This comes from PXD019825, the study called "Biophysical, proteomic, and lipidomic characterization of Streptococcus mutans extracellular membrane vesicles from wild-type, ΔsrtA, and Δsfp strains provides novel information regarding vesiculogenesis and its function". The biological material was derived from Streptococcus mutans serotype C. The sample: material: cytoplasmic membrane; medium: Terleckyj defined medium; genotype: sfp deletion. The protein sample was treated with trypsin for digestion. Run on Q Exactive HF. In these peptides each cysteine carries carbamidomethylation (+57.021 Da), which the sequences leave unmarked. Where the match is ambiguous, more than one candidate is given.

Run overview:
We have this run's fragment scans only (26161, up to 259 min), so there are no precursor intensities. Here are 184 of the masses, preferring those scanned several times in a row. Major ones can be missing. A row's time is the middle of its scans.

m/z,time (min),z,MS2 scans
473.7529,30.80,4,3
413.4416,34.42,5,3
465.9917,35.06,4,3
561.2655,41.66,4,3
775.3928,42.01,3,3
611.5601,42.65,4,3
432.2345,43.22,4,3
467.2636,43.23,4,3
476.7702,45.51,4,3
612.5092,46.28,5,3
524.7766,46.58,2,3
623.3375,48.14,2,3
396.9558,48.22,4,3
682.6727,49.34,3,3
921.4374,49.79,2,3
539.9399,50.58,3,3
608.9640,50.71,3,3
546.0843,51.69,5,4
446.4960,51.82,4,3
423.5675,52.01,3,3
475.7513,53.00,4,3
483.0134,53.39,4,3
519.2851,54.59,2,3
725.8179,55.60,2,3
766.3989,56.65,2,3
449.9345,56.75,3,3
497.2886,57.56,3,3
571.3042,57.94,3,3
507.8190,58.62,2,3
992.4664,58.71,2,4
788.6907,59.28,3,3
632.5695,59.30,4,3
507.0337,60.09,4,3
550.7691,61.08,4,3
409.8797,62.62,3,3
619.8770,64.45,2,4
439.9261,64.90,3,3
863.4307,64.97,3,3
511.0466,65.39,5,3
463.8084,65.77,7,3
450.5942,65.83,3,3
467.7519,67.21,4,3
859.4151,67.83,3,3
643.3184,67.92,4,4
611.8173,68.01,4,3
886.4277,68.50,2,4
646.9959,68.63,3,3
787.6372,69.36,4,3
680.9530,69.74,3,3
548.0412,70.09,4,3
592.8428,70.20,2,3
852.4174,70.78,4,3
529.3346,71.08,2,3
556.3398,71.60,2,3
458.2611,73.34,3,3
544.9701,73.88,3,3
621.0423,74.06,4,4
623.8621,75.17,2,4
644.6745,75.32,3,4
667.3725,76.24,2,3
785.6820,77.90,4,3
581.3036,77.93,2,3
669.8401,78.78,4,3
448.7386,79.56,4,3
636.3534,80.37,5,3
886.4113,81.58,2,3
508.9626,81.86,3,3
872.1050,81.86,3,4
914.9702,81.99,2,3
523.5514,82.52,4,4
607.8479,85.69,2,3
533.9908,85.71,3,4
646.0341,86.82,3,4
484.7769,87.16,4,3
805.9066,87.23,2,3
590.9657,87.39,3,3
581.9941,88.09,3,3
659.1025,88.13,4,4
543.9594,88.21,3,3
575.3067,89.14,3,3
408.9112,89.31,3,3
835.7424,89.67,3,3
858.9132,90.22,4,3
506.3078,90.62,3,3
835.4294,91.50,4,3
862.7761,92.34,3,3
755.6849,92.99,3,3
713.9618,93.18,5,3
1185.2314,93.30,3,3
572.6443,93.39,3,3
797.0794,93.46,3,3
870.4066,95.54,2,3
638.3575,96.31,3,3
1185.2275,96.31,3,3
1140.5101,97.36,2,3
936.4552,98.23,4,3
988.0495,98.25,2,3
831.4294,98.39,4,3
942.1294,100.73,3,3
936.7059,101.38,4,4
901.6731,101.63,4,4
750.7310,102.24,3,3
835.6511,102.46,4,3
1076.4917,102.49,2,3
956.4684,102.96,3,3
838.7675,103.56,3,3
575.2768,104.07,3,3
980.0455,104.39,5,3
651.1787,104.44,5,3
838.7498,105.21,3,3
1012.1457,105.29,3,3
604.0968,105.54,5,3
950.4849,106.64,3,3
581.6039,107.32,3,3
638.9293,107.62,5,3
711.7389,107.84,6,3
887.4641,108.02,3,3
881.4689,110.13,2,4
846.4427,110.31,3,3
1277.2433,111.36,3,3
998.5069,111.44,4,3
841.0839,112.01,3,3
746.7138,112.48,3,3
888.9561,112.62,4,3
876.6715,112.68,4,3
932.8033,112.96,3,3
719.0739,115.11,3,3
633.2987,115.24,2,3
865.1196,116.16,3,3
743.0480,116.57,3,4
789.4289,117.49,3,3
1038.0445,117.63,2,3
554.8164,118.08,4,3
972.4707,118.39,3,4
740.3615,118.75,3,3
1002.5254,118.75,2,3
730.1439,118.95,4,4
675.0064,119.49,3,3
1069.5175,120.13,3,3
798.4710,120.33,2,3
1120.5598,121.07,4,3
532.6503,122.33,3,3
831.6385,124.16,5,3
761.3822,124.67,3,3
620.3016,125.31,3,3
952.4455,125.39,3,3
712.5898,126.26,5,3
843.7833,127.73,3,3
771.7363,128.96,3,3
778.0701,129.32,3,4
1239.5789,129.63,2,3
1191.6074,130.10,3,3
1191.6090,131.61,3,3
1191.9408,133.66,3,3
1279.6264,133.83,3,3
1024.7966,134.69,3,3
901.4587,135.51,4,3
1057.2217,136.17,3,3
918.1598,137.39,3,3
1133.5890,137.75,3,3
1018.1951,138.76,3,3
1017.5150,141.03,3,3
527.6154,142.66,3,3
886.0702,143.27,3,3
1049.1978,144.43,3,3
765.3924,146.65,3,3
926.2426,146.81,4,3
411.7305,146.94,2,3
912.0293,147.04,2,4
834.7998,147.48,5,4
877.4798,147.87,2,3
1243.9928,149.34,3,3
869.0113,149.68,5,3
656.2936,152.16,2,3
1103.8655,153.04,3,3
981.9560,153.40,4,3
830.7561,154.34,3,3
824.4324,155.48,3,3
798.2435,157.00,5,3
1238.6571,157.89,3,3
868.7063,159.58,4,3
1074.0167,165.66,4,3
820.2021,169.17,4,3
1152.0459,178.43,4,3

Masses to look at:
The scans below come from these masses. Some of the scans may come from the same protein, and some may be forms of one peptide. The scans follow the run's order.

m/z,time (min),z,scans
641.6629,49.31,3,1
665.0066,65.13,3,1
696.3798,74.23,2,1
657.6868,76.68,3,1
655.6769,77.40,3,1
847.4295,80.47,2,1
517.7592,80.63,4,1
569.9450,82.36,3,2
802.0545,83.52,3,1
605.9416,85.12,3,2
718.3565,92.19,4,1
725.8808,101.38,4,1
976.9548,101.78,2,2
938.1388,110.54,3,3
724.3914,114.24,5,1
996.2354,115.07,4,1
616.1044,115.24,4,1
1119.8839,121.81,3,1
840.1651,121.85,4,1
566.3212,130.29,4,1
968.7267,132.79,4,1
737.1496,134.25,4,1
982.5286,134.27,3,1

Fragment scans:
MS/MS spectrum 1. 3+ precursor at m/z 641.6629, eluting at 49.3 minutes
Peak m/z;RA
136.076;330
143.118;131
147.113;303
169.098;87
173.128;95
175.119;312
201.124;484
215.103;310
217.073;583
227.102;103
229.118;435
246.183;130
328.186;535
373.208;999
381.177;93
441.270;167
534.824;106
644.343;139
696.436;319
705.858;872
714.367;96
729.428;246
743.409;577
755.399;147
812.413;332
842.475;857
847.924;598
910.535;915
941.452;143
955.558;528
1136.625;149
Marked peaks:
y1	175.119
y12^2	705.858
y13^2	755.399
y14^2	812.413
y15^2	847.924
b2	229.118
y7-17	941.452
a2	201.124
imm(Y)	136.076
Best hit: VEANVGAPQVSYRETFR [probable]
Protein: Elongation factor G (fusA, Q8DVV4)
Likely interfering peptide: VDLLVVRDPEK (2+), giving y1 147.113, b2 215.103, b3 328.186, y3 373.208, b4 441.270, y6 743.409, y7 842.475, b8 910.535, y8 955.558, b10 1136.625

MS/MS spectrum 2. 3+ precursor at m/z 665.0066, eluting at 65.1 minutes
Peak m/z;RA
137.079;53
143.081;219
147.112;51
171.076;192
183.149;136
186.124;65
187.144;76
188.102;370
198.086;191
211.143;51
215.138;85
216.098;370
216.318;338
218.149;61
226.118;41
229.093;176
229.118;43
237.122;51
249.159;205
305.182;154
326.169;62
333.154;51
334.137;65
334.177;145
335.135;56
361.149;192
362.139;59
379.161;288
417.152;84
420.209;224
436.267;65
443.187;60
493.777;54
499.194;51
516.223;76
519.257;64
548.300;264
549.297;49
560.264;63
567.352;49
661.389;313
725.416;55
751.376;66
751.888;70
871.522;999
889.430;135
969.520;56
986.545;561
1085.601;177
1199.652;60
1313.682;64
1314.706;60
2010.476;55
Marked peaks:
y1	147.112
y2	218.149
y3	305.182
y4	420.209
y5	548.300
y6	661.389
y8	871.522
y8^2	436.267
y9	986.545
y9^2	493.777
y10	1085.601
y11	1199.652
y12	1313.682
y14^2	751.376
b2	216.098
b3	379.161
y9-17	969.520
b2-18	198.086
b3-18	361.149
b3-17	362.139
a2	188.102
PI-28 internal	183.149
PI internal	211.143
NN internal	229.093
DPI internal	326.169
YIG internal	334.177
GMNN internal	417.152
NNVD internal	443.187
PILKD internal	567.352
Best hit: NTYIGMNNVDPILKDSAK [secure]
Protein: ABC transporter permease (IGS65_007390, A0AAX1K1R0)

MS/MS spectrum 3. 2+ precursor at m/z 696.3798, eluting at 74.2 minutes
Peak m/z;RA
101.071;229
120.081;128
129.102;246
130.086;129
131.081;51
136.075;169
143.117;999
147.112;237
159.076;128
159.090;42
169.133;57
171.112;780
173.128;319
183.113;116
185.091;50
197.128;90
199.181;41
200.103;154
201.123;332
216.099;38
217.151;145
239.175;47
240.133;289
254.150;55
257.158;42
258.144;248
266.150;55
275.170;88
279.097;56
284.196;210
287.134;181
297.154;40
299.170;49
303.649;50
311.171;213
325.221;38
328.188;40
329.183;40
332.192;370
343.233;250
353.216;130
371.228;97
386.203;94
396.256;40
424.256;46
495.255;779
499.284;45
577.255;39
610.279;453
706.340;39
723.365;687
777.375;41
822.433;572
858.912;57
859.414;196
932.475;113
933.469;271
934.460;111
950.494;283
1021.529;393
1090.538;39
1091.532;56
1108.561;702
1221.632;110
Marked peaks:
y1	147.112
y2	275.170
y3	332.192
y4	495.255
y5	610.279
y6	723.365
y7	822.433
y8	950.494
y9	1021.529
y10	1108.561
y11	1221.632
b2	171.112
b3	284.196
b4	371.228
y1-18	129.102
y1-17	130.086
y2-18	257.158
y2-17	258.144
y6-17	706.340
y8-18	932.475
y8-17	933.469
y10-17	1091.532
b4-18	353.216
b5-18	424.256
a2	143.117
a4	343.233
SA-28 internal	131.081
SA internal	159.076
LS-28 internal	173.128
LS-18 internal	183.113
AQ internal	200.103
LS internal	201.123
DY internal	279.097
SAQ internal	287.134
AQV internal	299.170
VLD internal	328.188
SAQV internal	386.203
imm(Q)	101.071
imm(Y)	136.075
Best hit: GLLSAQVLDYGQK [secure]
Protein: Xaa-Pro dipeptidyl-peptidase (pepX, Q8DVS2)

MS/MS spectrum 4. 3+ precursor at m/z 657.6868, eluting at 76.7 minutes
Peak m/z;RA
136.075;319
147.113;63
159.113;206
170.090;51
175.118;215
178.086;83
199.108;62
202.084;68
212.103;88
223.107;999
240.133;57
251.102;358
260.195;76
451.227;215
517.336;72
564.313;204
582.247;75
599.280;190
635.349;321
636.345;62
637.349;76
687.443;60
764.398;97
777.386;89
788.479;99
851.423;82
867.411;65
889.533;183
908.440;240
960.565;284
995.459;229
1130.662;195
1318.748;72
Marked peaks:
y1	147.113
y2	260.195
y4	517.336
y6	687.443
y7	788.479
y8	889.533
y9	960.565
y11	1130.662
y13	1318.748
b2	251.102
a2	223.107
imm(Y)	136.075
Best hit: SYLGTMSTGLATTGIKELK [secure]
Protein: Xaa-Pro dipeptidyl-peptidase (pepX, Q8DVS2)

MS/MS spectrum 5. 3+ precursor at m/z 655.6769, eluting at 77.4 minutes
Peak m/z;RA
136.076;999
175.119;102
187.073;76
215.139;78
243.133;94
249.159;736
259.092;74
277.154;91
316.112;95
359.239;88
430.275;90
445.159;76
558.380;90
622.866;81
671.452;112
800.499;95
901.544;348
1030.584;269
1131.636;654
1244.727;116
Marked peaks:
y1	175.119
y3	359.239
y4	430.275
y5	558.380
y6	671.452
y7	800.499
y8	901.544
y9	1030.584
y10	1131.636
y11	1244.727
y11^2	622.866
b2	277.154
a2	249.159
IT internal	215.139
LE internal	243.133
EE internal	259.092
EGE internal	316.112
EGEE internal	445.159
imm(Y)	136.076
Best hit: YLEGEEITETELKAAIR [secure]
Protein: Elongation factor G (fusA, Q8DVV4)

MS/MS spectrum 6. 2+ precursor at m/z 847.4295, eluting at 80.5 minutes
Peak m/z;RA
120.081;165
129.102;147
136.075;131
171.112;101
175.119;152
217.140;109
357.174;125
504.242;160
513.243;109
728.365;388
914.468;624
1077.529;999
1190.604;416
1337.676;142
Marked peaks:
y1	175.119
y6	728.365
y8	914.468
y9	1077.529
y10	1190.604
y11	1337.676
b2	171.112
b4	357.174
b5	504.242
imm(F)	120.081
imm(Y)	136.075
Best hit: IGADFLYSVSTLHDR [secure]
Protein: Elongation factor G (fusA, Q8DVV4)

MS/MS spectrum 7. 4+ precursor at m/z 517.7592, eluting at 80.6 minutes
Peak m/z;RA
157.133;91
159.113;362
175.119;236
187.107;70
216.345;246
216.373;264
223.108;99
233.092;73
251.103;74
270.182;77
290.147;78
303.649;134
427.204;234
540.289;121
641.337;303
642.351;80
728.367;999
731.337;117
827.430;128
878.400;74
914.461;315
Relative to scan 6, the neutral mass is about 374.16 Da heavier. Recurring here: scan 6's y1, y6 and y8. Moved by the same mass: scan 6's b4 to 731.337 (b7 here), b5 to 878.400 (b8 here).
Marked peaks:
y1	175.119
y2	290.147
y3	427.204
y4	540.289
y5	641.337
y6	728.367
y7	827.430
y8	914.461
b7	731.337
b8	878.400
SV-28 internal	159.113
SV internal	187.107
YS-28 internal	223.108
YS-18 internal	233.092
YS internal	251.103
Best hit: MDKIGADFLYSVSTLHDR [secure]
Protein: Elongation factor G (fusA, Q8DVV4)

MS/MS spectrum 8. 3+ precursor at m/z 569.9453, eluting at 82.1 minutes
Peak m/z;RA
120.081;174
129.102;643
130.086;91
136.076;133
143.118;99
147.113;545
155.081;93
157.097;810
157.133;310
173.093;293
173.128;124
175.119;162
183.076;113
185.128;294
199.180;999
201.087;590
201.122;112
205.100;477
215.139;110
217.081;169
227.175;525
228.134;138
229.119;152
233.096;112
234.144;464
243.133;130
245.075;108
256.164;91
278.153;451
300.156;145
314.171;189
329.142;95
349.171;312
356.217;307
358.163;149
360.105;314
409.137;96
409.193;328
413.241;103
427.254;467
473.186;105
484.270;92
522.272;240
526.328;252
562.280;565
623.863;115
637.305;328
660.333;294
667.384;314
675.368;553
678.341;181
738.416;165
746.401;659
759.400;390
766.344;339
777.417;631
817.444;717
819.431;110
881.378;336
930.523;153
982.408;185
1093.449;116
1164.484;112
Marked peaks:
y1	147.113
y2	278.153
y3	409.193
y3^2	205.100
y4	522.272
y5	637.305
y6	766.344
y7	881.378
y8	982.408
b2	227.175
b3	356.217
b4	427.254
b5	526.328
y1-18	129.102
y1-17	130.086
y9-18	1093.449
y10-18	1164.484
a2	199.180
EAV internal	300.156
IEA internal	314.171
EDL internal	358.163
DED internal	360.105
IEAV internal	413.241
DEDL internal	473.186
Best hit: LIEAVAETDEDLMMK [secure]
Protein: Elongation factor G (fusA, Q8DVV4)
Likely interfering peptide: TKEFATVLAALNVDSK (3+), giving y2 234.144, y3 349.171, y5 562.280, y6 675.368, b6 678.341, y7 746.401, b7 777.417, y8 817.444, y9 930.523

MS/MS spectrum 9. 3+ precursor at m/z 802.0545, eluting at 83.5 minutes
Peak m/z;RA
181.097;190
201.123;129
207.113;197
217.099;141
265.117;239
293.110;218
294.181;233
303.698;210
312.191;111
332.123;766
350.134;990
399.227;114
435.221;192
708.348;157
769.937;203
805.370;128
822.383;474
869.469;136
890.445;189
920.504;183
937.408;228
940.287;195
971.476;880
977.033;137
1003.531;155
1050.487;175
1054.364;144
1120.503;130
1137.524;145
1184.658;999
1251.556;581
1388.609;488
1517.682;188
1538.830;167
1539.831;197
Marked peaks:
y6	708.348
y7	822.383
y8	937.408
y9	1050.487
y10	1137.524
y11	1251.556
y12	1388.609
y13	1517.682
y17^2	971.476
b3	350.134
y7-17	805.370
y10-17	1120.503
b2-18	217.099
b3-18	332.123
b8-18	869.469
a2	207.113
SI internal	201.123
LPT-18 internal	294.181
LPT internal	312.191
Best hit: FSDLPTILEHNSIDNGQNFSR [secure]
Protein: Xaa-Pro dipeptidyl-peptidase (pepX, Q8DVS2)

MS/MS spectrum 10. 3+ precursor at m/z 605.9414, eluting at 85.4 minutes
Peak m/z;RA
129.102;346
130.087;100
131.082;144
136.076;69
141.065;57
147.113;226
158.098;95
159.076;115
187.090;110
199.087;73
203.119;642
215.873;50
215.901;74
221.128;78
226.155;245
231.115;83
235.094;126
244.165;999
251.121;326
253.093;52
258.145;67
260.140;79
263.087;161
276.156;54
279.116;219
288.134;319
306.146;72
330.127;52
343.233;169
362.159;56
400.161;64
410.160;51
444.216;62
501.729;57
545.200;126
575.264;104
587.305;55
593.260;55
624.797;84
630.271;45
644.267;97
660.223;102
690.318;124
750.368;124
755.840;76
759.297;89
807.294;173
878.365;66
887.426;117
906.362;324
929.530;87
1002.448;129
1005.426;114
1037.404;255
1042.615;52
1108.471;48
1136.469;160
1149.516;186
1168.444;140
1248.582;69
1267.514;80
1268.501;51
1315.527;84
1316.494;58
Marked peaks:
y1	147.113
y2	244.165
y3	343.233
y5	587.305
y6	750.368
y7	887.426
y7^2	444.216
y8	1002.448
y8^2	501.729
y9	1149.516
y9^2	575.264
y10	1248.582
y10^2	624.797
y11^2	690.318
y12^2	755.840
b2	159.076
b3	306.146
y1-18	129.102
y1-17	130.087
y2-18	226.155
b2-18	141.065
b3-18	288.134
a2	131.082
MMV internal	362.159
FDH internal	400.161
FMM internal	410.160
DHYE internal	545.200
imm(Y)	136.076
Best hit: GTFMMVFDHYEDVPK [secure]
Protein: Elongation factor G (fusA, Q8DVV4)

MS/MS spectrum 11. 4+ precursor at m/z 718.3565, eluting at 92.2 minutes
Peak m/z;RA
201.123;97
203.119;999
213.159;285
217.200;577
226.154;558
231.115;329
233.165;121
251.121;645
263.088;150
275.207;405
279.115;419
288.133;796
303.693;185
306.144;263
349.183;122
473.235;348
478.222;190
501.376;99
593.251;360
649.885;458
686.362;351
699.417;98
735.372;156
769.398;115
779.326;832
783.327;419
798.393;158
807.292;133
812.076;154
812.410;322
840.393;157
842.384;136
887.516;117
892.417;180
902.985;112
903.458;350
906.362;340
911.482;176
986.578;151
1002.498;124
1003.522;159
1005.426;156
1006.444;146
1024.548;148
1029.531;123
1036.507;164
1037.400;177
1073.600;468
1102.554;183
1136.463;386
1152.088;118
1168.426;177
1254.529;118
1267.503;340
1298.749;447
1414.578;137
Against scan 10, the neutral mass is about 1054.59 Da heavier. The peaks in common include that scan's b3. Shifted by that mass, divided by the ion's charge: scan 10's y2 to 1298.749 (y11 here), y9^2 to 1102.554 (y18^2 here), y10^2 to 1152.088 (y19^2 here).
Marked peaks:
y2	275.207
y4	501.376
y7	887.516
y8	986.578
y9	1073.600
y11	1298.749
y11^2	649.885
y12^2	699.417
y15^2	902.985
y17^3	686.362
y18^2	1102.554
y18^3	735.372
y19^2	1152.088
y20^3	812.076
b3	306.144
b3-18	288.133
y20^3 M+1	812.410
Best hit: GTFMMVFDHYEDVPKSVQEEIIKK [secure]
Protein: Elongation factor G (fusA, Q8DVV4)

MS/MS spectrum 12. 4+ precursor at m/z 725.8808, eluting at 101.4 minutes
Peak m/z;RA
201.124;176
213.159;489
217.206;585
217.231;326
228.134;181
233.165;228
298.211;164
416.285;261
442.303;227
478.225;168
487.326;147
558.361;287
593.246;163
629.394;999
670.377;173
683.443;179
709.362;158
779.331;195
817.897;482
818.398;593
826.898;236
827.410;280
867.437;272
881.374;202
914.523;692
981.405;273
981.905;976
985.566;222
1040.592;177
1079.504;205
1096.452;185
Marked peaks:
y4	416.285
y5	487.326
y6	558.361
y7	629.394
y10	914.523
y11	985.566
b14^2	826.898
b19^2	1079.504
b14-18^2	817.897
b14-17^2	818.398
b15-18^2	867.437
TV internal	201.124
AVG internal	228.134
Best hit: ILQMHAN(+0.98)SRQEIETVYAGDIAAAVGLK via the M+1 peak [uncertain]; alternatively ILQMHANSRQ(+0.98)EIETVYAGDIAAAVGLK via the M+1 peak [outside chance]; alternatively ILQ(+0.98)MHANSRQEIETVYAGDIAAAVGLK via the M+1 peak [outside chance]
Protein: Elongation factor G (fusA, Q8DVV4)

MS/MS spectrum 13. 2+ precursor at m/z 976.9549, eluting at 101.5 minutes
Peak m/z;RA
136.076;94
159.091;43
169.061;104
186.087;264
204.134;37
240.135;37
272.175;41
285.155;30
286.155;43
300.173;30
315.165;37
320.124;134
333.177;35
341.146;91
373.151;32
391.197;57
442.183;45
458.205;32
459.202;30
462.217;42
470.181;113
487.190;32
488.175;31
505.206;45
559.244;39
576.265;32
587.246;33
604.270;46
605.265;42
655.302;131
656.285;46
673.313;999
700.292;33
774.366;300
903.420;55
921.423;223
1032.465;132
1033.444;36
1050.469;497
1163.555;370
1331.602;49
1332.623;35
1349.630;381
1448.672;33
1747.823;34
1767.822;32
Marked peaks:
y2	204.134
y3	333.177
y4	462.217
y5	576.265
y6	673.313
y7	774.366
y8	921.423
y9	1050.469
y10	1163.555
y11	1349.630
y15	1767.822
b2	186.087
b5	505.206
b6	604.270
b8	903.420
b9	1032.465
y3-18	315.165
y5-17	559.244
y6-18	655.302
y6-17	656.285
y9-17	1033.444
y11-18	1331.602
y11-17	1332.623
b2-17	169.061
b4-17	373.151
b5-18	487.190
b5-17	488.175
b6-17	587.246
VW internal	286.155
FGD internal	320.124
PNE internal	341.146
GDVW internal	458.205
imm(W)	159.091
Best hit: GQFGDVWIEFTPNEEGK [secure]
Protein: Elongation factor G (fusA, Q8DVV4)

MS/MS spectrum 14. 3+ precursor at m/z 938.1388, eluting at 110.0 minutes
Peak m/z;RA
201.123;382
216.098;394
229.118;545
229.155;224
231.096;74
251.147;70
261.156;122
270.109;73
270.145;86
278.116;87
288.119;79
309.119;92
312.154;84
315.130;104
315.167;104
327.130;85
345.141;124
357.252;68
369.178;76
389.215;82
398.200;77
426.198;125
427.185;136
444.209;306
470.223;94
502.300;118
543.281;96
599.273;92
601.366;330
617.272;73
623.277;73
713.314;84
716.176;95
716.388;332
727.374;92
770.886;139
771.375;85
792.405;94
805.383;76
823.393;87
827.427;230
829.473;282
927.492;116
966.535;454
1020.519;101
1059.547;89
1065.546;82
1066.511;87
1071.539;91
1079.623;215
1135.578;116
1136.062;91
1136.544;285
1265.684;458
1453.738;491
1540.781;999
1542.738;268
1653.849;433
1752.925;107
Marked peaks:
y3	389.215
y4	502.300
y5	601.366
y6	716.388
y7	829.473
y8	966.535
y9	1079.623
y11	1265.684
y13	1453.738
y13^2	727.374
y14	1540.781
y14^2	770.886
y15	1653.849
y15^2	827.427
y16	1752.925
y17^2	927.492
y19^2	1020.519
y21^2	1135.578
b2	229.118
b4	444.209
b5	543.281
b3-18	312.154
b4-18	426.198
b4-17	427.185
a2	201.123
TN internal	216.098
ET internal	231.096
LH internal	251.147
ETG-18 internal	270.109
ETG internal	288.119
TNV internal	315.167
ETN-18 internal	327.130
ETN internal	345.141
Best hit: VETNVETGETVISGMGELHLDVLVDR [secure]
Protein: Elongation factor G (fusA, Q8DVV4)

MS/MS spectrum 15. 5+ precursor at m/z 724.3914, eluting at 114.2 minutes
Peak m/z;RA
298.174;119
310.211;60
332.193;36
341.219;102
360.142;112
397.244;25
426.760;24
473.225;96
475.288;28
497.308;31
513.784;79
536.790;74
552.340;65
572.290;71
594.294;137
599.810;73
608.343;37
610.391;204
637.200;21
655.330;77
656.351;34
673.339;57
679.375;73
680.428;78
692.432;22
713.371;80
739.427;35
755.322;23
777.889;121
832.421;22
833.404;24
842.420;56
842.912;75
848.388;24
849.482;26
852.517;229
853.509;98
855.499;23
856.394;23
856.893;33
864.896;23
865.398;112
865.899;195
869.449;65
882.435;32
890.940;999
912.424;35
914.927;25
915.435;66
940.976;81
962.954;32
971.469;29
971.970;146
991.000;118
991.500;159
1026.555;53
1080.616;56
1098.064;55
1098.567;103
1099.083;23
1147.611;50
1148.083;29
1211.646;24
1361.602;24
Marked peaks:
y6	739.427
y9	1026.555
y9^2	513.784
y11^2	599.810
y12^2	656.351
y13^2	713.371
y14^2	777.889
y15^2	842.420
y16^2	890.940
y16^3	594.294
y18^2	991.000
y20^2	1098.064
y21^2	1147.611
b5	497.308
b6	610.391
b8	852.517
b8^2	426.760
b9^2	475.288
b10	1080.616
b11	1211.646
y15-18^2	833.404
y16-17^2	882.435
TVP internal	298.174
PVI internal	310.211
PMM internal	360.142
PMML internal	473.225
PVILE internal	552.340
PMMLV internal	572.290
PMMLVT internal	673.339
y18^2 M+1	991.500
y20^2 M+1	1098.567
Best hit: TAKPVILEPMMLVTITVPEENLGDVMGHVTARR [secure]
Protein: Elongation factor G (fusA, Q8DVV4)

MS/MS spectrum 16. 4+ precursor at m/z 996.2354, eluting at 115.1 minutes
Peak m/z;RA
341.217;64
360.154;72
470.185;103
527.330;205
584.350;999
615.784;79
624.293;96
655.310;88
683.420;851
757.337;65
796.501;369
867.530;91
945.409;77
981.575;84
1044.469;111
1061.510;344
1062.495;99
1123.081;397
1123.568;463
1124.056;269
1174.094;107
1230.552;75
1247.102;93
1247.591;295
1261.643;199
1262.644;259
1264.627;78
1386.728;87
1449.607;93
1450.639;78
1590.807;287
Marked peaks:
y5	527.330
y6	584.350
y7	683.420
y8	796.501
y9	867.530
y10	981.575
y13	1386.728
y15	1590.807
y21^2	1123.081
y23^2	1247.102
b11	1061.510
b12	1247.591
b12^2	624.293
b10-17	945.409
b11-17	1044.469
b12-17	1230.552
b12-17^2	615.784
AIVG internal	341.217
PNEE internal	470.185
Best hit: QSGGKGQFGDVWIEFTPNEEGKGFEFENAIVGGVVPR [probable]
Protein: Elongation factor G (fusA, Q8DVV4)

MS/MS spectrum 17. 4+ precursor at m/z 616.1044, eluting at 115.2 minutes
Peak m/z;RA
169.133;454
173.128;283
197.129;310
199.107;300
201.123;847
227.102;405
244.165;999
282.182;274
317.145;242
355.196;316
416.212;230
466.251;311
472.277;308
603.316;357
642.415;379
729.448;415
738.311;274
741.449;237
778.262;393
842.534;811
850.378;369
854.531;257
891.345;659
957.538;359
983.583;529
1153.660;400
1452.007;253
Marked peaks:
y2	244.165
y4	472.277
y5	603.316
y8	957.538
y10	1153.660
b7	741.449
b8	854.531
b9	983.583
y3-18	355.196
b3-17	282.182
Best hit: AKVILESIEVPEPVIQLMVEPK [probable]
Protein: Elongation factor G (fusA, Q8DVV4)

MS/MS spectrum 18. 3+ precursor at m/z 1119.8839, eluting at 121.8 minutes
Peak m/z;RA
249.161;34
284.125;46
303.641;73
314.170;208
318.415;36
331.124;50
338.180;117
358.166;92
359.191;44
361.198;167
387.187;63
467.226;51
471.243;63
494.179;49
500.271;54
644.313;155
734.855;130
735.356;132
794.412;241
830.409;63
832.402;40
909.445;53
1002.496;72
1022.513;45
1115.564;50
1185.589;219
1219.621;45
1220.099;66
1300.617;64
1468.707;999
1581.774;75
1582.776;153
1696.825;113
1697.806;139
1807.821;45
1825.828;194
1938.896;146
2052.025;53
Marked peaks:
y2	338.180
y3	467.226
y6	794.412
y7	909.445
y8	1022.513
y9	1185.589
y10	1300.617
y12	1468.707
y12^2	734.855
y13	1581.774
y14	1696.825
y15	1825.828
y17	2052.025
y21^2	1219.621
b3	314.170
y15-18	1807.821
PAD internal	284.125
TND internal	331.124
DLGT internal	387.187
LIED internal	471.243
y12^2 M+1	735.356
Best hit: AEIYTNDLGTDILIEDIPADYLDQAKEYR [secure]
Protein: Elongation factor G (fusA, Q8DVV4)

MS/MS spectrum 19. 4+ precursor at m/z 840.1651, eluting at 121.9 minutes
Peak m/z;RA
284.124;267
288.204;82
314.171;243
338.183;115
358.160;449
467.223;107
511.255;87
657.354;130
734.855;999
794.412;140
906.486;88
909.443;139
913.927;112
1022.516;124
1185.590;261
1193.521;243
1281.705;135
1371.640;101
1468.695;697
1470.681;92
The same neutral mass as scan 18, at another charge and at about the same time. Shared peaks include scan 18's y2, y3, y6, y7, y8, y9, y12 and y12^2.
Marked peaks:
y2	338.183
y3	467.223
y6	794.412
y7	909.443
y8	1022.516
y9	1185.590
y11	1371.640
y12	1468.695
y12^2	734.855
b3	314.171
b11	1193.521
PAD internal	284.124
IED internal	358.160
Best hit: AEIYTNDLGTDILIEDIPADYLDQAKEYR [probable]
Protein: Elongation factor G (fusA, Q8DVV4)

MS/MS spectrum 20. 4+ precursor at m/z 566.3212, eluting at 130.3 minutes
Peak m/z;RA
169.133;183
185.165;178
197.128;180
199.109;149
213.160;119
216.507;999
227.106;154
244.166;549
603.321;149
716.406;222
Marked peaks:
y2	244.166
y5	603.321
y6	716.406
b2	213.160
a2	185.165
VP-28 internal	169.133
VP internal	197.128
Best hit: VILESIEVPEPVIQLMVEPK [uncertain]
Protein: Elongation factor G (fusA, Q8DVV4), if the peptide is right

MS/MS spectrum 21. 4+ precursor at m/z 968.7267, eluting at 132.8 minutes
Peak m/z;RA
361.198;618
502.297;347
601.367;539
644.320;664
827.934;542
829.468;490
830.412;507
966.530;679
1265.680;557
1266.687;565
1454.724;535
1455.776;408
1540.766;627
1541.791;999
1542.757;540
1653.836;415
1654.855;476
Marked peaks: no assignments
Best hit: no confident match

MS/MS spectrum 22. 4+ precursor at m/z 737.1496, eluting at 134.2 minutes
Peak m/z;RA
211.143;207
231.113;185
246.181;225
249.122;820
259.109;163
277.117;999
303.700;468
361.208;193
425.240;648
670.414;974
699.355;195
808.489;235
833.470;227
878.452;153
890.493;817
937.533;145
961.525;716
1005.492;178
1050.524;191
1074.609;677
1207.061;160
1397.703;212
Marked peaks:
y2	246.181
y3	361.208
y6	670.414
y7	833.470
y8	890.493
y9	961.525
y10	1074.609
b2	277.117
b2-18	259.109
a2	249.122
PI internal	211.143
PIVD internal	425.240
Best hit: EFVPAVEKGLIESMANGVLAGYPIVDVK [probable]
Protein: Elongation factor G (fusA, Q8DVV4)

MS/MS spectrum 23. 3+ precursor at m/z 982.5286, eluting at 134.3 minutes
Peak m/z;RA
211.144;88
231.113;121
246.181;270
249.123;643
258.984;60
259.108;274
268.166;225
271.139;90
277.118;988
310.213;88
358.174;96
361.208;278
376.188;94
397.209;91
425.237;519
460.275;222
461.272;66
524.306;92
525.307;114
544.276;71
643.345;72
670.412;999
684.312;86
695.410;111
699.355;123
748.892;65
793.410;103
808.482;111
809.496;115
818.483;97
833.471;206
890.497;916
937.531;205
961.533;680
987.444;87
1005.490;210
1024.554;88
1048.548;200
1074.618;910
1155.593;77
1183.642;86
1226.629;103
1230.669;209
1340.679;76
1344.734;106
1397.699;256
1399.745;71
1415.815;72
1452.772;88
Same neutral mass as scan 22, in a different charge state and at about the same time. Recurring here: that scan's b2, y2, y3, y6, y7, y8, y9 and y10.
Marked peaks:
y2	246.181
y3	361.208
y4	460.275
y6	670.412
y7	833.471
y8	890.497
y9	961.533
y10	1074.618
b2	277.118
b3	376.188
b5	544.276
b6	643.345
b13	1399.745
b2-18	259.108
b3-18	358.174
b21-17^2	1048.548
a2	249.123
PI internal	211.144
VPA internal	268.166
NGV internal	271.139
PIV internal	310.213
PAVE internal	397.209
PIVD internal	425.237
PIVDV internal	524.306
Best hit: EFVPAVEKGLIESMANGVLAGYPIVDVK [secure]
Protein: Elongation factor G (fusA, Q8DVV4)

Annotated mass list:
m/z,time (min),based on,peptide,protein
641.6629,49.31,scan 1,VEANVGAPQVSYRETFR,fusA
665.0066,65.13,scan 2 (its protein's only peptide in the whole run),NTYIGMNNVDPILKDSAK,ABC transporter permease (A0AAX1K1R0) (rests on one peptide)
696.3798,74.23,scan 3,GLLSAQVLDYGQK,pepX
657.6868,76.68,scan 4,SYLGTMSTGLATTGIKELK,pepX
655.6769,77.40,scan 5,YLEGEEITETELKAAIR,fusA
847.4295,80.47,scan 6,IGADFLYSVSTLHDR,fusA
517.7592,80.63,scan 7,MDKIGADFLYSVSTLHDR,fusA
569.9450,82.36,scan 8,LIEAVAETDEDLMMK,fusA
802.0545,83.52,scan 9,FSDLPTILEHNSIDNGQNFSR,pepX
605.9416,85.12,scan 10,GTFMMVFDHYEDVPK,fusA
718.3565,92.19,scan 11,GTFMMVFDHYEDVPKSVQEEIIKK,fusA
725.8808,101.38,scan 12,ILQMHAN(+0.98)SRQEIETVYAGDIAAAVGLK via the M+1 peak (uncertain),fusA
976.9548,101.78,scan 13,GQFGDVWIEFTPNEEGK,fusA
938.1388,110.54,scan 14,VETNVETGETVISGMGELHLDVLVDR,fusA
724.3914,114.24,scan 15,TAKPVILEPMMLVTITVPEENLGDVMGHVTARR,fusA
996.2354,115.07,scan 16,QSGGKGQFGDVWIEFTPNEEGKGFEFENAIVGGVVPR,fusA
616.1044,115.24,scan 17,AKVILESIEVPEPVIQLMVEPK,fusA
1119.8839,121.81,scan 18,AEIYTNDLGTDILIEDIPADYLDQAKEYR,fusA
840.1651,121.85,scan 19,AEIYTNDLGTDILIEDIPADYLDQAKEYR,fusA
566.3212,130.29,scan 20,VILESIEVPEPVIQLMVEPK (uncertain),"fusA, if the peptide is right"
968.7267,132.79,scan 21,unassigned,-
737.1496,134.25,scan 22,EFVPAVEKGLIESMANGVLAGYPIVDVK,fusA
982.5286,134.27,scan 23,EFVPAVEKGLIESMANGVLAGYPIVDVK,fusA

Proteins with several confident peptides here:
- Scans 1, 5, 6, 7, 8, 10, 11, 12, 13, 14, 15, 16, 17, 18, 19, 22 and 23: 15 peptides of Elongation factor G (fusA, Q8DVV4). These scans cover residues 137-154, 183-211, 214-245, 354-380, 393-414, 438-463, 470-486, 498-562, 594-626 and 665-688 of its 693 residues. Scan 20 may belong here too.
- Scans 3, 4 and 9: 3 peptides of Xaa-Pro dipeptidyl-peptidase (pepX, Q8DVS2). These scans cover residues 349-367, 628-640 and 643-663 of its 758 residues.